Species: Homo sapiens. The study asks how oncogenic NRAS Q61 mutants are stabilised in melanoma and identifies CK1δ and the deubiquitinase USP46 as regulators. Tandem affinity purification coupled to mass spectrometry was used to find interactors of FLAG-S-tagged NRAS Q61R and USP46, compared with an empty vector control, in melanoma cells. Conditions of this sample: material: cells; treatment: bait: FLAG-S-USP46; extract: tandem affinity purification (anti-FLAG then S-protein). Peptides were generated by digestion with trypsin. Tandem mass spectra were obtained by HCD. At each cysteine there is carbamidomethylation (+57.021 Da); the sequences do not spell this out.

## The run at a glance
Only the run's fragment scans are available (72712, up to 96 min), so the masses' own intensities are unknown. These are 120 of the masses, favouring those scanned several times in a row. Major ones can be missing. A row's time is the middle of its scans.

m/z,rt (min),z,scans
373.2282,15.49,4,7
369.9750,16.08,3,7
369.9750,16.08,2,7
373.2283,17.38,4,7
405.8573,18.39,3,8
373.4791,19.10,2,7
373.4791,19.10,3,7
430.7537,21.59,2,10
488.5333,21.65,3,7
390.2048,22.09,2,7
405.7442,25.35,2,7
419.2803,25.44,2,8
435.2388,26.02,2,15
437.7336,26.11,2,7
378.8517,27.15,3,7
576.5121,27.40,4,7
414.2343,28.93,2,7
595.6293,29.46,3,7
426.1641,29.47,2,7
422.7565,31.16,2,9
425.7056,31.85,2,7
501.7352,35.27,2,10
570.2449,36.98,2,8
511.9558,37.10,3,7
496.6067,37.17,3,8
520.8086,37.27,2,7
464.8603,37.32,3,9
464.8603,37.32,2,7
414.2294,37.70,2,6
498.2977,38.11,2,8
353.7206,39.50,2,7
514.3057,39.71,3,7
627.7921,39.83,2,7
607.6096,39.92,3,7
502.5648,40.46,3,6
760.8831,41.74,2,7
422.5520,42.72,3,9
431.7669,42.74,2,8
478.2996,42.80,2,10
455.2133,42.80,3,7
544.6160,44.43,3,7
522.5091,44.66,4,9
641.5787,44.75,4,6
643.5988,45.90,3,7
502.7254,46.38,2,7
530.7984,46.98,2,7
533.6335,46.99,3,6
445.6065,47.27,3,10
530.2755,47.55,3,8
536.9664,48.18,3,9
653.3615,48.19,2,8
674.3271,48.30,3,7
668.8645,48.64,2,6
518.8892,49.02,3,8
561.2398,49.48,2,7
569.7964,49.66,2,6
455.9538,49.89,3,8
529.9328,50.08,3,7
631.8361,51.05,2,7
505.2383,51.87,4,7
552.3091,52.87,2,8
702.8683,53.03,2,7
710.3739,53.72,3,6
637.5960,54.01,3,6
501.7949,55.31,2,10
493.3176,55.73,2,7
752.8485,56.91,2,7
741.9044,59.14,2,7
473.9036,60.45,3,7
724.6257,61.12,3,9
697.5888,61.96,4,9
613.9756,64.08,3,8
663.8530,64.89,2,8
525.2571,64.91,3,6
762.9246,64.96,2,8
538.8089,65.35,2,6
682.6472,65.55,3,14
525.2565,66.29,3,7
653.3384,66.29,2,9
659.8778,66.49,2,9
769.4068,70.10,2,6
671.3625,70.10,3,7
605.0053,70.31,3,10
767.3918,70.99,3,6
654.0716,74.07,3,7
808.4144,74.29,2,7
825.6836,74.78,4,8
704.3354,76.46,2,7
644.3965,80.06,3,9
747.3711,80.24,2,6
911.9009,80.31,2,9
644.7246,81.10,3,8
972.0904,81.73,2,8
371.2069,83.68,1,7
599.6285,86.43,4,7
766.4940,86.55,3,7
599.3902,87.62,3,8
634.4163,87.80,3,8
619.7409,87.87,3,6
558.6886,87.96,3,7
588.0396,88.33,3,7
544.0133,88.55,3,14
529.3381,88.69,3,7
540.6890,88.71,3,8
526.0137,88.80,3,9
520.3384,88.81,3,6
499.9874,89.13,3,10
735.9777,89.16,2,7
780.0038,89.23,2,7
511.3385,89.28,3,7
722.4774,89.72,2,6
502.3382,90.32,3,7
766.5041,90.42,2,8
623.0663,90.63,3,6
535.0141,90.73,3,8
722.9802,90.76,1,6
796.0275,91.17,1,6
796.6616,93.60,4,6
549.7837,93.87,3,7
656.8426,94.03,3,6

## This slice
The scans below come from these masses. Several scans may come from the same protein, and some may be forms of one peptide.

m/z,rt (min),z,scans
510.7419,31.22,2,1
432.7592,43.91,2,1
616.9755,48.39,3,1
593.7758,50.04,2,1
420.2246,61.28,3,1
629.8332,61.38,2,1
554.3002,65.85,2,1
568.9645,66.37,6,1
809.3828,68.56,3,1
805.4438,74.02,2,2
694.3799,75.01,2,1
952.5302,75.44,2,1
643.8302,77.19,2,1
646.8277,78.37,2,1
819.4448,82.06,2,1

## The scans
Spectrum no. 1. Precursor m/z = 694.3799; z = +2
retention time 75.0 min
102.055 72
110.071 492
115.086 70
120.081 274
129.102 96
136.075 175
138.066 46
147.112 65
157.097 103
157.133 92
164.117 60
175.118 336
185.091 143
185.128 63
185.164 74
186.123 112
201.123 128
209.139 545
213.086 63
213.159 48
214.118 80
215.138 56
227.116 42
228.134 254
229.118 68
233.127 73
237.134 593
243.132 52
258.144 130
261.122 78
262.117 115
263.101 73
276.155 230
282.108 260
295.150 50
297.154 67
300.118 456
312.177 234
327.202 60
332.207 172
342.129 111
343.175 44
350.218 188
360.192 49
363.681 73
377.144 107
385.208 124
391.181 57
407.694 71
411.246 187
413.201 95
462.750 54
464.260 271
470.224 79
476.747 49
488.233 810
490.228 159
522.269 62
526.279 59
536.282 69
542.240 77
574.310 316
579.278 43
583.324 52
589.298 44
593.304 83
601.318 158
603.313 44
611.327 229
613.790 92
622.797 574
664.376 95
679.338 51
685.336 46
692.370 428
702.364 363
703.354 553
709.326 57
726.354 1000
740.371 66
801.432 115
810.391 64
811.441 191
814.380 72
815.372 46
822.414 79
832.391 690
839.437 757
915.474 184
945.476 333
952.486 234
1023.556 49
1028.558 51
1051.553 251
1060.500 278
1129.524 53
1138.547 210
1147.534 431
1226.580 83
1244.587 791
First choice: PYVINVTLPDEK
Estimated confidence: fairly confident, 90%
Other contenders: none
Marked peaks:
147.112 y1 +K
276.155 y2 +E
391.181 y3 +D
488.233 y4 +P
601.318 y5 +L
702.364 y6 +T
801.432 y7 +V
915.474 y8 +N
1028.558 y9 +I
261.122 b2 +PY
360.192 b3 +V
129.102 y1-18
258.144 y2-18
470.224 y4-18
685.336 y6-17
343.175 y6-17(2+)
233.127 a2
102.055 Imm-E
136.075 Imm-Y

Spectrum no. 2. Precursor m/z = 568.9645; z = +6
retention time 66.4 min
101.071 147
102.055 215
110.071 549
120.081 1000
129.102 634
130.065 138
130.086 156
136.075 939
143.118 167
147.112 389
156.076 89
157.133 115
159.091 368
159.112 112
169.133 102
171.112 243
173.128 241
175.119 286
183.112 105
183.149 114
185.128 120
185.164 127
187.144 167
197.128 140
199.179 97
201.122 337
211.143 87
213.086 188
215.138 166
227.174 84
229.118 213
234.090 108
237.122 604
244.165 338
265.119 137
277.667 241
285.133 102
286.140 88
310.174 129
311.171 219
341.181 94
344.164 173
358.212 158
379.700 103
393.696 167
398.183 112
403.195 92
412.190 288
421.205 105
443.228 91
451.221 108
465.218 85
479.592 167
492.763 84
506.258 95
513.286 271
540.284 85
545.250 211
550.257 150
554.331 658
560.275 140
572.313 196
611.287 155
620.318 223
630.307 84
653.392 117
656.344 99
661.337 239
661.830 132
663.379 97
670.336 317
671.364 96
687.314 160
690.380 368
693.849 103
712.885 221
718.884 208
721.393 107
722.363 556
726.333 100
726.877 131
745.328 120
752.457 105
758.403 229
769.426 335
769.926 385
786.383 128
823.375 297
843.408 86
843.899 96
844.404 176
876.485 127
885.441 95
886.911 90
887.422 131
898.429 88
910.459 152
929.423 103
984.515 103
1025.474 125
First choice: IM(ox)HFPTWVDLKGEDSVPDTVHHVVVPVNPK
Estimated confidence: fairly confident, 90%
Other contenders: none
Marked peaks:
147.112 y1 +K
244.165 y2 +P
358.212 y3 +N
554.331 y5 +PV
277.667 y5(2+)
653.392 y6 +V
752.457 y7 +V
663.379 y12(2+)
769.426 y14(2+) +PD
513.286 y14(3+)
984.515 y18(2+)
398.183 b3 +IM(ox)H
545.250 b4 +F
929.423 b7 +PTW
465.218 b7(2+)
843.408 b14(2+)
886.911 b15(2+) +S
129.102 y1-18
130.086 y1-17
341.181 y3-17
197.128 b2-64
311.171 internal-PVN
550.257 internal-PDTVH
687.314 internal-PDTVHH
102.055 Imm-E
110.071 Imm-H
120.081 Imm-F
159.091 Imm-W
769.926 y14(2+) M+1

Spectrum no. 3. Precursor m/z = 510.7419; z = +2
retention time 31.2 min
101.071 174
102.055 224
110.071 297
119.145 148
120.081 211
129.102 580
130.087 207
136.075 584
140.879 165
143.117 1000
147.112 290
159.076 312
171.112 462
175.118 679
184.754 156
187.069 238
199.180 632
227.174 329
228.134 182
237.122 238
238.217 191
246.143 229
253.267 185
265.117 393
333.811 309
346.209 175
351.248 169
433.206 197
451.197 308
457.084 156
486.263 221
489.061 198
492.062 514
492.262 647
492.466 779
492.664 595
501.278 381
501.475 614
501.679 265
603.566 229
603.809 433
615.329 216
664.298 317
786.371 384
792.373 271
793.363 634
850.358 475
First choice: GLGENVM(ox)ER
Estimated confidence: confident, 99%
Other contenders: none
Marked peaks:
175.118 y1 +R
451.197 y3 +M(ox)E
664.298 y5 +NV
793.363 y6 +E
850.358 y7 +G
171.112 b2 +GL
228.134 b3 +G
486.263 y4-64
786.371 y7-64
143.117 a2
102.055 Imm-E

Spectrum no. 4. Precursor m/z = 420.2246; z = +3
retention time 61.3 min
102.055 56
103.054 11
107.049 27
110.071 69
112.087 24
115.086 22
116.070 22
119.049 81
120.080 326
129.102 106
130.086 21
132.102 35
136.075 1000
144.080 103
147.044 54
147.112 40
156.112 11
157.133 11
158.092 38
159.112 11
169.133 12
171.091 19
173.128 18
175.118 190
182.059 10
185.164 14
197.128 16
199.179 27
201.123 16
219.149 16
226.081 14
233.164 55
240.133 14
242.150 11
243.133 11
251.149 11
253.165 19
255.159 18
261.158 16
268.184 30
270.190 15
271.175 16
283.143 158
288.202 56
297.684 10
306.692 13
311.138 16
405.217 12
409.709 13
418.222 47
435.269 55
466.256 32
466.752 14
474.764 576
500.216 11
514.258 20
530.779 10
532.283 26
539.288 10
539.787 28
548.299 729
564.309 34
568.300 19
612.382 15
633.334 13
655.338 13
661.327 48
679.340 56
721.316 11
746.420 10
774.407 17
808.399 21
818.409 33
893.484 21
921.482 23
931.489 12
First choice: YFIRDEFLR
Estimated confidence: confident, 99%
Other contenders: none
Marked peaks:
175.118 y1 +R
288.202 y2 +L
435.269 y3 +F
564.309 y4 +E
679.340 y5 +D
418.222 y6(2+) +R
474.764 y7(2+) +I
548.299 y8(2+) +F
311.138 b2 +YF
158.092 y1-17
270.190 y2-18
271.175 y2-17
661.327 y5-18
818.409 y6-17
409.709 y6-17(2+)
931.489 y7-17
466.256 y7-17(2+)
539.288 y8-18(2+)
539.787 y8-17(2+)
283.143 a2
233.164 internal-FI-28
261.158 internal-FI
514.258 internal-IRDE
532.283 internal-FIRD
102.055 Imm-E
112.087 Imm-R-17
120.080 Imm-F
136.075 Imm-Y

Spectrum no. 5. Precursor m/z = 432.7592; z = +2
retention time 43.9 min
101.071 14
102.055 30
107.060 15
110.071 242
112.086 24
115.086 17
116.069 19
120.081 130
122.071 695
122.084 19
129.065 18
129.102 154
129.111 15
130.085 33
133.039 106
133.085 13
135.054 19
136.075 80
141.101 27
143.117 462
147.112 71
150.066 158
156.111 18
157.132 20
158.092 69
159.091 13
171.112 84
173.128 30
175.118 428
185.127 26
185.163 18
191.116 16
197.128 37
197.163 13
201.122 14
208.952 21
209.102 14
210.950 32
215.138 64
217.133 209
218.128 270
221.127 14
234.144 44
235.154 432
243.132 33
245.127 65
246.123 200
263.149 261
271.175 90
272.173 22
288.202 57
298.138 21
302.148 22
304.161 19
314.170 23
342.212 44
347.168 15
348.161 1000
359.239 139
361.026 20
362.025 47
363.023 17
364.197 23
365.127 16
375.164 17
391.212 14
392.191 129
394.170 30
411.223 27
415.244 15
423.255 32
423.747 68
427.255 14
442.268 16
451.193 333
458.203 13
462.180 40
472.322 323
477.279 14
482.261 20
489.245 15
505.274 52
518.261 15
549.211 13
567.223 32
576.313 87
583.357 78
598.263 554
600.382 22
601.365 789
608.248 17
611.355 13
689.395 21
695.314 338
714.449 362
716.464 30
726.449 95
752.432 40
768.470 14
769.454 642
First choice: no reliable match

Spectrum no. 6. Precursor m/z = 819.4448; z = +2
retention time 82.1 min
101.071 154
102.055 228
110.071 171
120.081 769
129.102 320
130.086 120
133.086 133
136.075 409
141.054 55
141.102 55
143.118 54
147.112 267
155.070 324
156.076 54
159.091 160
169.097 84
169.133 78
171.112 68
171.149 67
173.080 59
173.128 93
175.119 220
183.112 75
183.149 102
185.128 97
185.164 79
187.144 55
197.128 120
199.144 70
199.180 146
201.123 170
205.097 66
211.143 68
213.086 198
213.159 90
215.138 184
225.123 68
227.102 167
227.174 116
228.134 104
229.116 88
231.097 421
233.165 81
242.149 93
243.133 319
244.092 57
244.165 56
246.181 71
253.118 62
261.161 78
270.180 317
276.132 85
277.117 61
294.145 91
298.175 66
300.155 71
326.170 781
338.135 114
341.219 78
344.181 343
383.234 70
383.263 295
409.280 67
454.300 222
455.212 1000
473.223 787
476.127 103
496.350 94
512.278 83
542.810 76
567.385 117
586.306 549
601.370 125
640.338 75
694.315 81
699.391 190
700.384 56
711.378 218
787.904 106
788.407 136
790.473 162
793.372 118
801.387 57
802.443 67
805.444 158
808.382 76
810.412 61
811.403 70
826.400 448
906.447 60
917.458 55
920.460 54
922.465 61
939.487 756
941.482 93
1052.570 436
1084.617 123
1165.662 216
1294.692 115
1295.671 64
First choice: (fo)-TLTELILDAQEHVK
Estimated confidence: fairly confident, 90%
Other contenders: none
Marked peaks:
147.112 y1 +K
246.181 y2 +V
383.234 y3 +H
512.278 y4 +E
640.338 y5 +Q
711.378 y6 +A
826.400 y7 +D
939.487 y8 +L
1052.570 y9 +I
1165.662 y10 +L
1294.692 y11 +E
243.133 b2 +(fo)-TL
344.181 b3 +T
473.223 b4 +E
586.306 b5 +L
699.391 b6 +I
129.102 y1-18
130.086 y1-17
808.382 y7-18
922.465 y8-17
225.123 b2-18
326.170 b3-18
455.212 b4-18
102.055 a1
215.138 a2
199.180 internal-LI-28
201.123 internal-LD-28
213.086 internal-TE-18
227.174 internal-LI
229.116 internal-LD
231.097 internal-TE
300.155 internal-LDA
101.071 Imm-Q
110.071 Imm-H

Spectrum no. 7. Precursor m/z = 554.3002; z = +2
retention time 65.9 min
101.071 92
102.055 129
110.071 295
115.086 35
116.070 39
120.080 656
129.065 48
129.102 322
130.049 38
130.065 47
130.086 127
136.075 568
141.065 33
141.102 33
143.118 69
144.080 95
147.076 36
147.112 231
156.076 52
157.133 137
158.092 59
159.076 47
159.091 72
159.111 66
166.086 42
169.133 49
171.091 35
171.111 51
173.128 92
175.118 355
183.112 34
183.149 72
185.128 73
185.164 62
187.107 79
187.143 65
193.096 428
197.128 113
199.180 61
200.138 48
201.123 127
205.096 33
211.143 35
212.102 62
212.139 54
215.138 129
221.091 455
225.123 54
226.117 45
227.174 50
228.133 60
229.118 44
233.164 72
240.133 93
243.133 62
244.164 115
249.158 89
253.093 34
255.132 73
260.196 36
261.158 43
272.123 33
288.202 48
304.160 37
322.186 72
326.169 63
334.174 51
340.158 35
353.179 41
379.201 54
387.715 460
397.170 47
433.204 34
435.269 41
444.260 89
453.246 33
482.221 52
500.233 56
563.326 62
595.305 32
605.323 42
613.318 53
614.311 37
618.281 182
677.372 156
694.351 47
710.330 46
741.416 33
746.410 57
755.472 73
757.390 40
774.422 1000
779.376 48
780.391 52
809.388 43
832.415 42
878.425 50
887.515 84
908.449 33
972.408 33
First choice: GYLPNQLFR
Estimated confidence: confident, 99%
Other contenders: none
Marked peaks:
175.118 y1 +R
322.186 y2 +F
435.269 y3 +L
563.326 y4 +Q
677.372 y5 +N
774.422 y6 +P
387.715 y6(2+)
444.260 y7(2+) +L
221.091 b2 +GY
334.174 b3 +L
158.092 y1-17
757.390 y6-17
379.201 y6-17(2+)
193.096 a2
183.149 internal-LP-28
211.143 internal-LP
212.102 internal-PN
233.164 internal-LF-28
261.158 internal-LF
340.158 internal-PNQ
453.246 internal-LPNQ
101.071 Imm-Q
120.080 Imm-F
136.075 Imm-Y

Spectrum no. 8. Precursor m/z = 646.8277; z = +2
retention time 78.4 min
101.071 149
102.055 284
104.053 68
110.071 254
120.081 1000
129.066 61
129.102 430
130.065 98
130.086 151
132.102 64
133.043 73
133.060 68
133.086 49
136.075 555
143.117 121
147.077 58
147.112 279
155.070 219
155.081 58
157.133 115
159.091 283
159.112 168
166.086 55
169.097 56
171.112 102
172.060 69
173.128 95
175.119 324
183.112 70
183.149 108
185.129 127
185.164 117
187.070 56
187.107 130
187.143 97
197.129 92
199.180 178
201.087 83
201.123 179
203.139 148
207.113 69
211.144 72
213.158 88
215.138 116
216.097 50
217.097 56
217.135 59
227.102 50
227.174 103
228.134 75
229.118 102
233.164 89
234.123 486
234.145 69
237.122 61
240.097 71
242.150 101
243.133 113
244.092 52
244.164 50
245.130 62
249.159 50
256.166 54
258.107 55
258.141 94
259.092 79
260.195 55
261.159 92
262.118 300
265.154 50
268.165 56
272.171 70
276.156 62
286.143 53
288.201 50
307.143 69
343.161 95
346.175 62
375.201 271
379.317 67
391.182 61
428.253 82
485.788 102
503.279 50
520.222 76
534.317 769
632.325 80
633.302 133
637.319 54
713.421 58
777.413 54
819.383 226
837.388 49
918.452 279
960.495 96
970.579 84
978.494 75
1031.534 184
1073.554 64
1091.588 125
First choice: NFIVWLEDQ(deam)K
Estimated confidence: confident, 99%
Other contenders: none
Marked peaks:
147.112 y1 +K
276.156 y2 +Q(deam)
391.182 y3 +D
520.222 y4 +E
633.302 y5 +L
819.383 y6 +W
918.452 y7 +V
1031.534 y8 +I
262.118 b2 +NF
375.201 b3 +I
129.102 y1-18
130.086 y1-17
234.123 a2
102.055 Imm-E
120.081 Imm-F
159.091 Imm-W

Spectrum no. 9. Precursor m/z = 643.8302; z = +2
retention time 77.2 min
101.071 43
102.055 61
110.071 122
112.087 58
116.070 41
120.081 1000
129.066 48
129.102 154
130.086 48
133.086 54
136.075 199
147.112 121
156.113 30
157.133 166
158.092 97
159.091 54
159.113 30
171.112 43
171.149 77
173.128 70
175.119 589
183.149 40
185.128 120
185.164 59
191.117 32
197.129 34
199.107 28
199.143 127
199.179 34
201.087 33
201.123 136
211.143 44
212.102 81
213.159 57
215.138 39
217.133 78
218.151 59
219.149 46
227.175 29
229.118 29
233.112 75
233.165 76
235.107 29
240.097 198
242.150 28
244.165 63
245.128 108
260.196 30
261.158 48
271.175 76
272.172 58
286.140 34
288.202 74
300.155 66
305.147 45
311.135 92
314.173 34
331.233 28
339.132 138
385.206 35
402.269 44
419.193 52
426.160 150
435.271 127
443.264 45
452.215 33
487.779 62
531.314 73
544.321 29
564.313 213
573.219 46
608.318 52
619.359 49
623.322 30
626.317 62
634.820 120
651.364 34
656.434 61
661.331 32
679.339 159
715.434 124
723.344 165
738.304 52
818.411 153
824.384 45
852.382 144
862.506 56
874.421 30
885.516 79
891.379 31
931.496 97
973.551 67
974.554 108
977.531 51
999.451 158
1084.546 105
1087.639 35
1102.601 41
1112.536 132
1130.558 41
Against scan 4, the neutral mass is about 27.99 Da heavier. Recurring here: scan 4's y1, y2, y3, y4 and y5. Moved by the same mass: that scan's b2 to 339.132.
First choice: (fo)-YFIRDEFLR
Estimated confidence: fairly confident, 85%
Other contenders: none
Marked peaks:
175.119 y1 +R
288.202 y2 +L
435.271 y3 +F
564.313 y4 +E
679.339 y5 +D
339.132 b2 +(fo)-YF
452.215 b3 +I
608.318 b4 +R
723.344 b5 +D
852.382 b6 +E
999.451 b7 +F
1112.536 b8 +L
158.092 y1-17
271.175 y2-17
661.331 y5-18
818.411 y6-17
931.496 y7-17
311.135 a2
1084.546 a8
634.820 precursor-18(2+)
233.165 internal-FI-28
261.158 internal-FI
102.055 Imm-E
112.087 Imm-R-17
120.081 Imm-F
136.075 Imm-Y

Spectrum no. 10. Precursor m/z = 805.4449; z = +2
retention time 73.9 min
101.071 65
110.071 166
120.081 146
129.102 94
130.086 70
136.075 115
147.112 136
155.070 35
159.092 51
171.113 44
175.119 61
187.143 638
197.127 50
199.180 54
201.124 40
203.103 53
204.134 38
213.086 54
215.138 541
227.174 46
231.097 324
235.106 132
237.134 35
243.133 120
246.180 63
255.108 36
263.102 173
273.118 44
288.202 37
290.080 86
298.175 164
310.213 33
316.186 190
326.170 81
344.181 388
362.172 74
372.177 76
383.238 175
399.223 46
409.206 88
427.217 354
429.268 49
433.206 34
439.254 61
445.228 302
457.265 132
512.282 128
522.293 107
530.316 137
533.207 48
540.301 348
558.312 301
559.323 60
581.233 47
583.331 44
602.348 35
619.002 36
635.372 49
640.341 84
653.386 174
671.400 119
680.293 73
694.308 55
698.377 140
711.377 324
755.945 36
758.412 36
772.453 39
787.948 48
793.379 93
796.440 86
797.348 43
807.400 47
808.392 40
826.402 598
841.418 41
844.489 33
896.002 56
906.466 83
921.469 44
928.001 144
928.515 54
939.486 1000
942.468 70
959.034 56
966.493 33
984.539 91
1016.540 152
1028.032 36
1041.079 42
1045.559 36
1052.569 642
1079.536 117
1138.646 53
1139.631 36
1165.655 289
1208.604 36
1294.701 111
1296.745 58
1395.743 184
Compared with scan 6, this peptide measures about 28.00 Da lighter. Recurring here: scan 6's y4, y5, y6, y7, y8, y9, y10 and y11. Shifted by that mass: scan 6's b2 to 215.138, b3 to 316.186, b4 to 445.228, b5 to 558.312, b6 to 671.400.
First choice: TLTELILDAQEHVK
Estimated confidence: confident, 99%
Other contenders: none
Marked peaks:
147.112 y1 +K
246.180 y2 +V
383.238 y3 +H
512.282 y4 +E
640.341 y5 +Q
711.377 y6 +A
826.402 y7 +D
939.486 y8 +L
1052.569 y9 +I
1165.655 y10 +L
583.331 y10(2+)
1294.701 y11 +E
1395.743 y12 +T
698.377 y12(2+)
215.138 b2 +TL
316.186 b3 +T
445.228 b4 +E
558.312 b5 +L
671.400 b6 +I
129.102 y1-18
130.086 y1-17
808.392 y7-18
921.469 y8-18
197.127 b2-18
298.175 b3-18
427.217 b4-18
540.301 b5-18
653.386 b6-18
187.143 a2
530.316 a5
796.440 precursor-18(2+)
199.180 internal-LI-28
203.103 internal-TE-28
213.086 internal-TE-18
227.174 internal-LI
231.097 internal-TE
237.134 internal-HV
243.133 internal-EL
326.170 internal-LTE-18
344.181 internal-LTE
457.265 internal-LTEL
101.071 Imm-Q
110.071 Imm-H

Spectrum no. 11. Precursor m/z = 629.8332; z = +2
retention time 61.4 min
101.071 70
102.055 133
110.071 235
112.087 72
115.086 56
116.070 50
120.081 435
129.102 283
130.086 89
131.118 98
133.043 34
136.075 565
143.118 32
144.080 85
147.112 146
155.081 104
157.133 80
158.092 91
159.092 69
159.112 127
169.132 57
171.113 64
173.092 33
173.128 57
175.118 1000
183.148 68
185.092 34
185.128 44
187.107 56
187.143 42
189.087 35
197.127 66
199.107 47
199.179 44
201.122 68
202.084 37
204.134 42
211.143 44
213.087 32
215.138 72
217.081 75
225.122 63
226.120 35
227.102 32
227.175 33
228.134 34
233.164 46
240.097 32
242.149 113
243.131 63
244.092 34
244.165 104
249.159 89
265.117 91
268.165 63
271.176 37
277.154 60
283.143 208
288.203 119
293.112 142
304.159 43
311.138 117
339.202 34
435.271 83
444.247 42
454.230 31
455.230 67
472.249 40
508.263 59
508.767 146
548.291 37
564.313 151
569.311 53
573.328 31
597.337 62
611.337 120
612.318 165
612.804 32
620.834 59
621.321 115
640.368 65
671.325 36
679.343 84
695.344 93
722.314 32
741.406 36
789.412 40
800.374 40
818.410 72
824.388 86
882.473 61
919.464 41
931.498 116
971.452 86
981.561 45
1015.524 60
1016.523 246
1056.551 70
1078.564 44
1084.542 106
Same neutral mass as scan 4, in a different charge state and at about the same time. Recurring here: that scan's b2, y1, y2, y3, y4, y5 and y8(2+).
First choice: YFIRDEFLR
Estimated confidence: confident, 99%
Other contenders: none
Marked peaks:
175.118 y1 +R
288.203 y2 +L
435.271 y3 +F
564.313 y4 +E
679.343 y5 +D
548.291 y8(2+) +FIR
311.138 b2 +YF
695.344 b5 +IRD
824.388 b6 +E
971.452 b7 +F
1084.542 b8 +L
158.092 y1-17
271.176 y2-17
818.410 y6-17
931.498 y7-17
1078.564 y8-17
283.143 a2
1056.551 a8
620.834 precursor-18(2+)
621.321 precursor-17(2+)
102.055 Imm-E
112.087 Imm-R-17
120.081 Imm-F
136.075 Imm-Y

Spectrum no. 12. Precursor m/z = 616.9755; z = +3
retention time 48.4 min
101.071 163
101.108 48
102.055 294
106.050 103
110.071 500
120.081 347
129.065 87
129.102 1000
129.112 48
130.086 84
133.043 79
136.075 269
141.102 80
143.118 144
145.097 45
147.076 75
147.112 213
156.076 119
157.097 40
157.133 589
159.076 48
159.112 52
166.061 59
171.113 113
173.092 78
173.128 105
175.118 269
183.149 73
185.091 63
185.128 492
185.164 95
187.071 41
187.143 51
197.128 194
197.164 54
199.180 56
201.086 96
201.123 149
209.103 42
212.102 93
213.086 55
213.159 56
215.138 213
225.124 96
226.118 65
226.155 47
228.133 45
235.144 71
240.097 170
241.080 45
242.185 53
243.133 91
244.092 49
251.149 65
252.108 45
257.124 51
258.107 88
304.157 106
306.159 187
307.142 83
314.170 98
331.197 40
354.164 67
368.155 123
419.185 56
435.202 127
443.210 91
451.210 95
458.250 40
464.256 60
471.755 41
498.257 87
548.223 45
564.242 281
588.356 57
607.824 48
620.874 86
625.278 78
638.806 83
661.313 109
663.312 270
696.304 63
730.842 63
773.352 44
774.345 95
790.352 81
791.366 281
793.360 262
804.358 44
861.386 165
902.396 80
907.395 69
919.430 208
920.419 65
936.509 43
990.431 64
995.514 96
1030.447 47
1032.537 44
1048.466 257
First choice: KLTALDYHNPAGFNCK
Estimated confidence: fairly confident, 90%
Other contenders: none
Marked peaks:
147.112 y1 +K
307.142 y2 +C
625.278 y5 +GFN
696.304 y6 +A
793.360 y7 +P
907.395 y8 +N
804.358 y14(2+)
242.185 b2 +KL
471.755 b8(2+)
129.102 y1-18
130.086 y1-17
101.108 a1
110.071 Imm-H
120.081 Imm-F
133.043 Imm-C(cam)
136.075 Imm-Y
Likely also present: ALEQQVEEMR (2+, m/z 616.80): y1 175.118, b2 185.128, y2 306.159, b3 314.170, y3 435.202, y4 564.242, y5 663.312, y6 791.366, y7 919.430, y8 1048.466

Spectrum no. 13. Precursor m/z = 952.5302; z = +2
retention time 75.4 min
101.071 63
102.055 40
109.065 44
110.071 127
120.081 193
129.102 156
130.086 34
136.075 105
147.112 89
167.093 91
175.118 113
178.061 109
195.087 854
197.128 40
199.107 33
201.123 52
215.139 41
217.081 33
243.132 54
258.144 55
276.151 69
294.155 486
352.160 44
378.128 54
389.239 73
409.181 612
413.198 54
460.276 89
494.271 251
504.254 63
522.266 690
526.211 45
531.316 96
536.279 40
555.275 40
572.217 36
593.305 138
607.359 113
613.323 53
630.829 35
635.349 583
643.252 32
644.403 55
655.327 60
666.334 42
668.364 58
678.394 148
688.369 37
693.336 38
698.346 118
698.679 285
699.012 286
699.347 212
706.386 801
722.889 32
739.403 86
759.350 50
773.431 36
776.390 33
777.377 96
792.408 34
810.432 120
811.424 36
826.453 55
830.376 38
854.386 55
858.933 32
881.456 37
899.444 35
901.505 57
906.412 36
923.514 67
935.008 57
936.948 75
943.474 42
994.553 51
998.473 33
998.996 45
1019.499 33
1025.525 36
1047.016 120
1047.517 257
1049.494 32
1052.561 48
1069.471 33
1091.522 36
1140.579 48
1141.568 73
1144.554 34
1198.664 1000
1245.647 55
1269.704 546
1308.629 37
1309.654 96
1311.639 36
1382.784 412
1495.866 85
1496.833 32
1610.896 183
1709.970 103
First choice: GHVDILAPTVQELAALEK
Estimated confidence: confident, 99%
Other contenders: none
Marked peaks:
147.112 y1 +K
276.151 y2 +E
389.239 y3 +L
460.276 y4 +A
531.316 y5 +A
644.403 y6 +L
773.431 y7 +E
901.505 y8 +Q
1198.664 y11 +PTV
1269.704 y12 +A
1382.784 y13 +L
1495.866 y14 +I
1610.896 y15 +D
1709.970 y16 +V
195.087 b2 +GH
294.155 b3 +V
409.181 b4 +D
522.266 b5 +I
635.349 b6 +L
706.386 b7 +A
630.829 b12(2+)
722.889 b14(2+) +LA
129.102 y1-18
130.086 y1-17
258.144 y2-18
504.254 b5-18
688.369 b7-18
167.093 a2
494.271 a5
607.359 a6
678.394 a7
199.107 internal-PT
201.123 internal-TV
215.139 internal-EL-28
243.132 internal-EL
352.160 internal-HVD
555.275 internal-PTVQE
668.364 internal-PTVQEL
101.071 Imm-Q
102.055 Imm-E
110.071 Imm-H

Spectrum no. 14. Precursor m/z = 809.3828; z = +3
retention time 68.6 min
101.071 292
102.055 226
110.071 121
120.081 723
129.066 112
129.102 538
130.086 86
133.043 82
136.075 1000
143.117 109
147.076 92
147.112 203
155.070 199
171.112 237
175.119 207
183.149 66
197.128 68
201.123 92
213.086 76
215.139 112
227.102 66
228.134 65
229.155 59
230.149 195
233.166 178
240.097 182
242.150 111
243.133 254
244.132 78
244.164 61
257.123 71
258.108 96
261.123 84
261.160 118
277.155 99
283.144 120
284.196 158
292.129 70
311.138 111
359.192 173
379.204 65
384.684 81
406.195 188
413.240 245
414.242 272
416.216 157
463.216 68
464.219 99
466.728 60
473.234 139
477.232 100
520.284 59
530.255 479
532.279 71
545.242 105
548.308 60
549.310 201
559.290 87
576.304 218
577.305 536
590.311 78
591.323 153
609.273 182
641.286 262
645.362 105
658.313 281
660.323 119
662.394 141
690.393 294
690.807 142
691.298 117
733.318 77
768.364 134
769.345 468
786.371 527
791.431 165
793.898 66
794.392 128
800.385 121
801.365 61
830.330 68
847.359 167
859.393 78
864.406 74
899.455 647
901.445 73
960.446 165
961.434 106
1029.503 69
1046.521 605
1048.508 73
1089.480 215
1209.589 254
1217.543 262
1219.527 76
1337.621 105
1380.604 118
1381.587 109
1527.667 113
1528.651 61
First choice: TKIDCDNLEQYFIQQGGGPDK
Estimated confidence: confident, 99%
Other contenders: none
Marked peaks:
147.112 y1 +K
359.192 y3 +PD
416.216 y4 +G
473.234 y5 +G
530.255 y6 +G
658.313 y7 +Q
786.371 y8 +Q
899.455 y9 +I
1046.521 y10 +F
1209.589 y11 +Y
230.149 b2 +TK
733.318 b6
847.359 b7 +N
960.446 b8 +L
1089.480 b9 +E
545.242 b9(2+)
1217.543 b10 +Q
609.273 b10(2+)
1380.604 b11 +Y
690.807 b11(2+)
1527.667 b12 +F
129.102 y1-18
130.086 y1-17
641.286 y7-17
768.364 y8-18
769.345 y8-17
384.684 y8-18(2+)
1029.503 y10-17
660.323 y12-18(2+)
830.330 b7-17
213.086 internal-PD
215.139 internal-LE-28
228.134 internal-NL
233.166 internal-FI-28
240.097 internal-EQ-18
242.150 internal-IQ
243.133 internal-LE
257.123 internal-QQ
258.108 internal-EQ
261.160 internal-FI
283.144 internal-YF-28
292.129 internal-QY
311.138 internal-YF
101.071 Imm-Q
102.055 Imm-E
120.081 Imm-F
133.043 Imm-C(cam)
136.075 Imm-Y

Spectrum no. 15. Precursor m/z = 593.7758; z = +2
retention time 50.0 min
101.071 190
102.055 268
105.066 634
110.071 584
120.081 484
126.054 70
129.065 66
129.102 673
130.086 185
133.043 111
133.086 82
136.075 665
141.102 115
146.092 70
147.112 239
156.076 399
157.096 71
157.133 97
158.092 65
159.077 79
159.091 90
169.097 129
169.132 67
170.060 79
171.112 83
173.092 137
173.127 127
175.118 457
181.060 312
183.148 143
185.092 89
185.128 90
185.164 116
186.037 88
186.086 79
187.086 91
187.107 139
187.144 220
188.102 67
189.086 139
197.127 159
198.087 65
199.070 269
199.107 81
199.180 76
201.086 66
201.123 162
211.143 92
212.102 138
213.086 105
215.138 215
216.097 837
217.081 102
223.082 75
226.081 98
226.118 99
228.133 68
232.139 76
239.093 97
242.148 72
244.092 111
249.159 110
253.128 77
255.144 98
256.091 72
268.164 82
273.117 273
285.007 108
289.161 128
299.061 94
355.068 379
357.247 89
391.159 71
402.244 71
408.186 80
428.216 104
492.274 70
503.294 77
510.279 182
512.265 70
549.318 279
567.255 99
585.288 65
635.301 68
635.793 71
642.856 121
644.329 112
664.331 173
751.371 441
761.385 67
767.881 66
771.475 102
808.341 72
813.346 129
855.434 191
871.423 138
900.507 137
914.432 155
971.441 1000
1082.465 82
First choice: SQGYSDFINR
Estimated confidence: confident, 99%
Other contenders: none
Marked peaks:
175.118 y1 +R
289.161 y2 +N
402.244 y3 +I
549.318 y4 +F
751.371 y6 +SD
914.432 y7 +Y
216.097 b2 +SQ
273.117 b3 +G
158.092 y1-17
198.087 b2-18
199.070 b2-17
256.091 b3-17
188.102 a2
101.071 Imm-Q
120.081 Imm-F
136.075 Imm-Y

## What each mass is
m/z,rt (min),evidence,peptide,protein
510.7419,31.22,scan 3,GLGENVM(ox)ER,RCC1
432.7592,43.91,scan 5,unknown,-
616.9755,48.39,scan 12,KLTALDYHNPAGFNCK,RTRAF
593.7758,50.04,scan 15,SQGYSDFINR,DDX1
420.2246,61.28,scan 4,YFIRDEFLR,GNAS
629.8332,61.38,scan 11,YFIRDEFLR,GNAS
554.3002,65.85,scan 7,GYLPNQLFR,DDX1
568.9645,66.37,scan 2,IM(ox)HFPTWVDLKGEDSVPDTVHHVVVPVNPK,DDX1
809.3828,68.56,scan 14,TKIDCDNLEQYFIQQGGGPDK,DDX1
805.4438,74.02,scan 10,TLTELILDAQEHVK,UBTF
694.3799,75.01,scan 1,PYVINVTLPDEK,DDX1
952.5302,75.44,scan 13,GHVDILAPTVQELAALEK,DDX1
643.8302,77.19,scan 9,(fo)-YFIRDEFLR,GNAS
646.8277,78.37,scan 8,NFIVWLEDQ(deam)K,RTRAF
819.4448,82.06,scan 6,(fo)-TLTELILDAQEHVK,UBTF

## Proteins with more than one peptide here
- Scans 1, 2, 7, 13, 14 and 15: 6 peptides of ATP-dependent RNA helicase DDX1 (DDX1, Q92499). These scans cover residues 377-386, 422-451, 515-535, 585-596, 703-720 and 730-738 of its 740 residues.
- Scans 8 and 12: 2 peptides of RNA transcription, translation and transport factor protein (RTRAF, Q9Y224). These scans cover residues 5-20 and 27-36 of its 244 residues.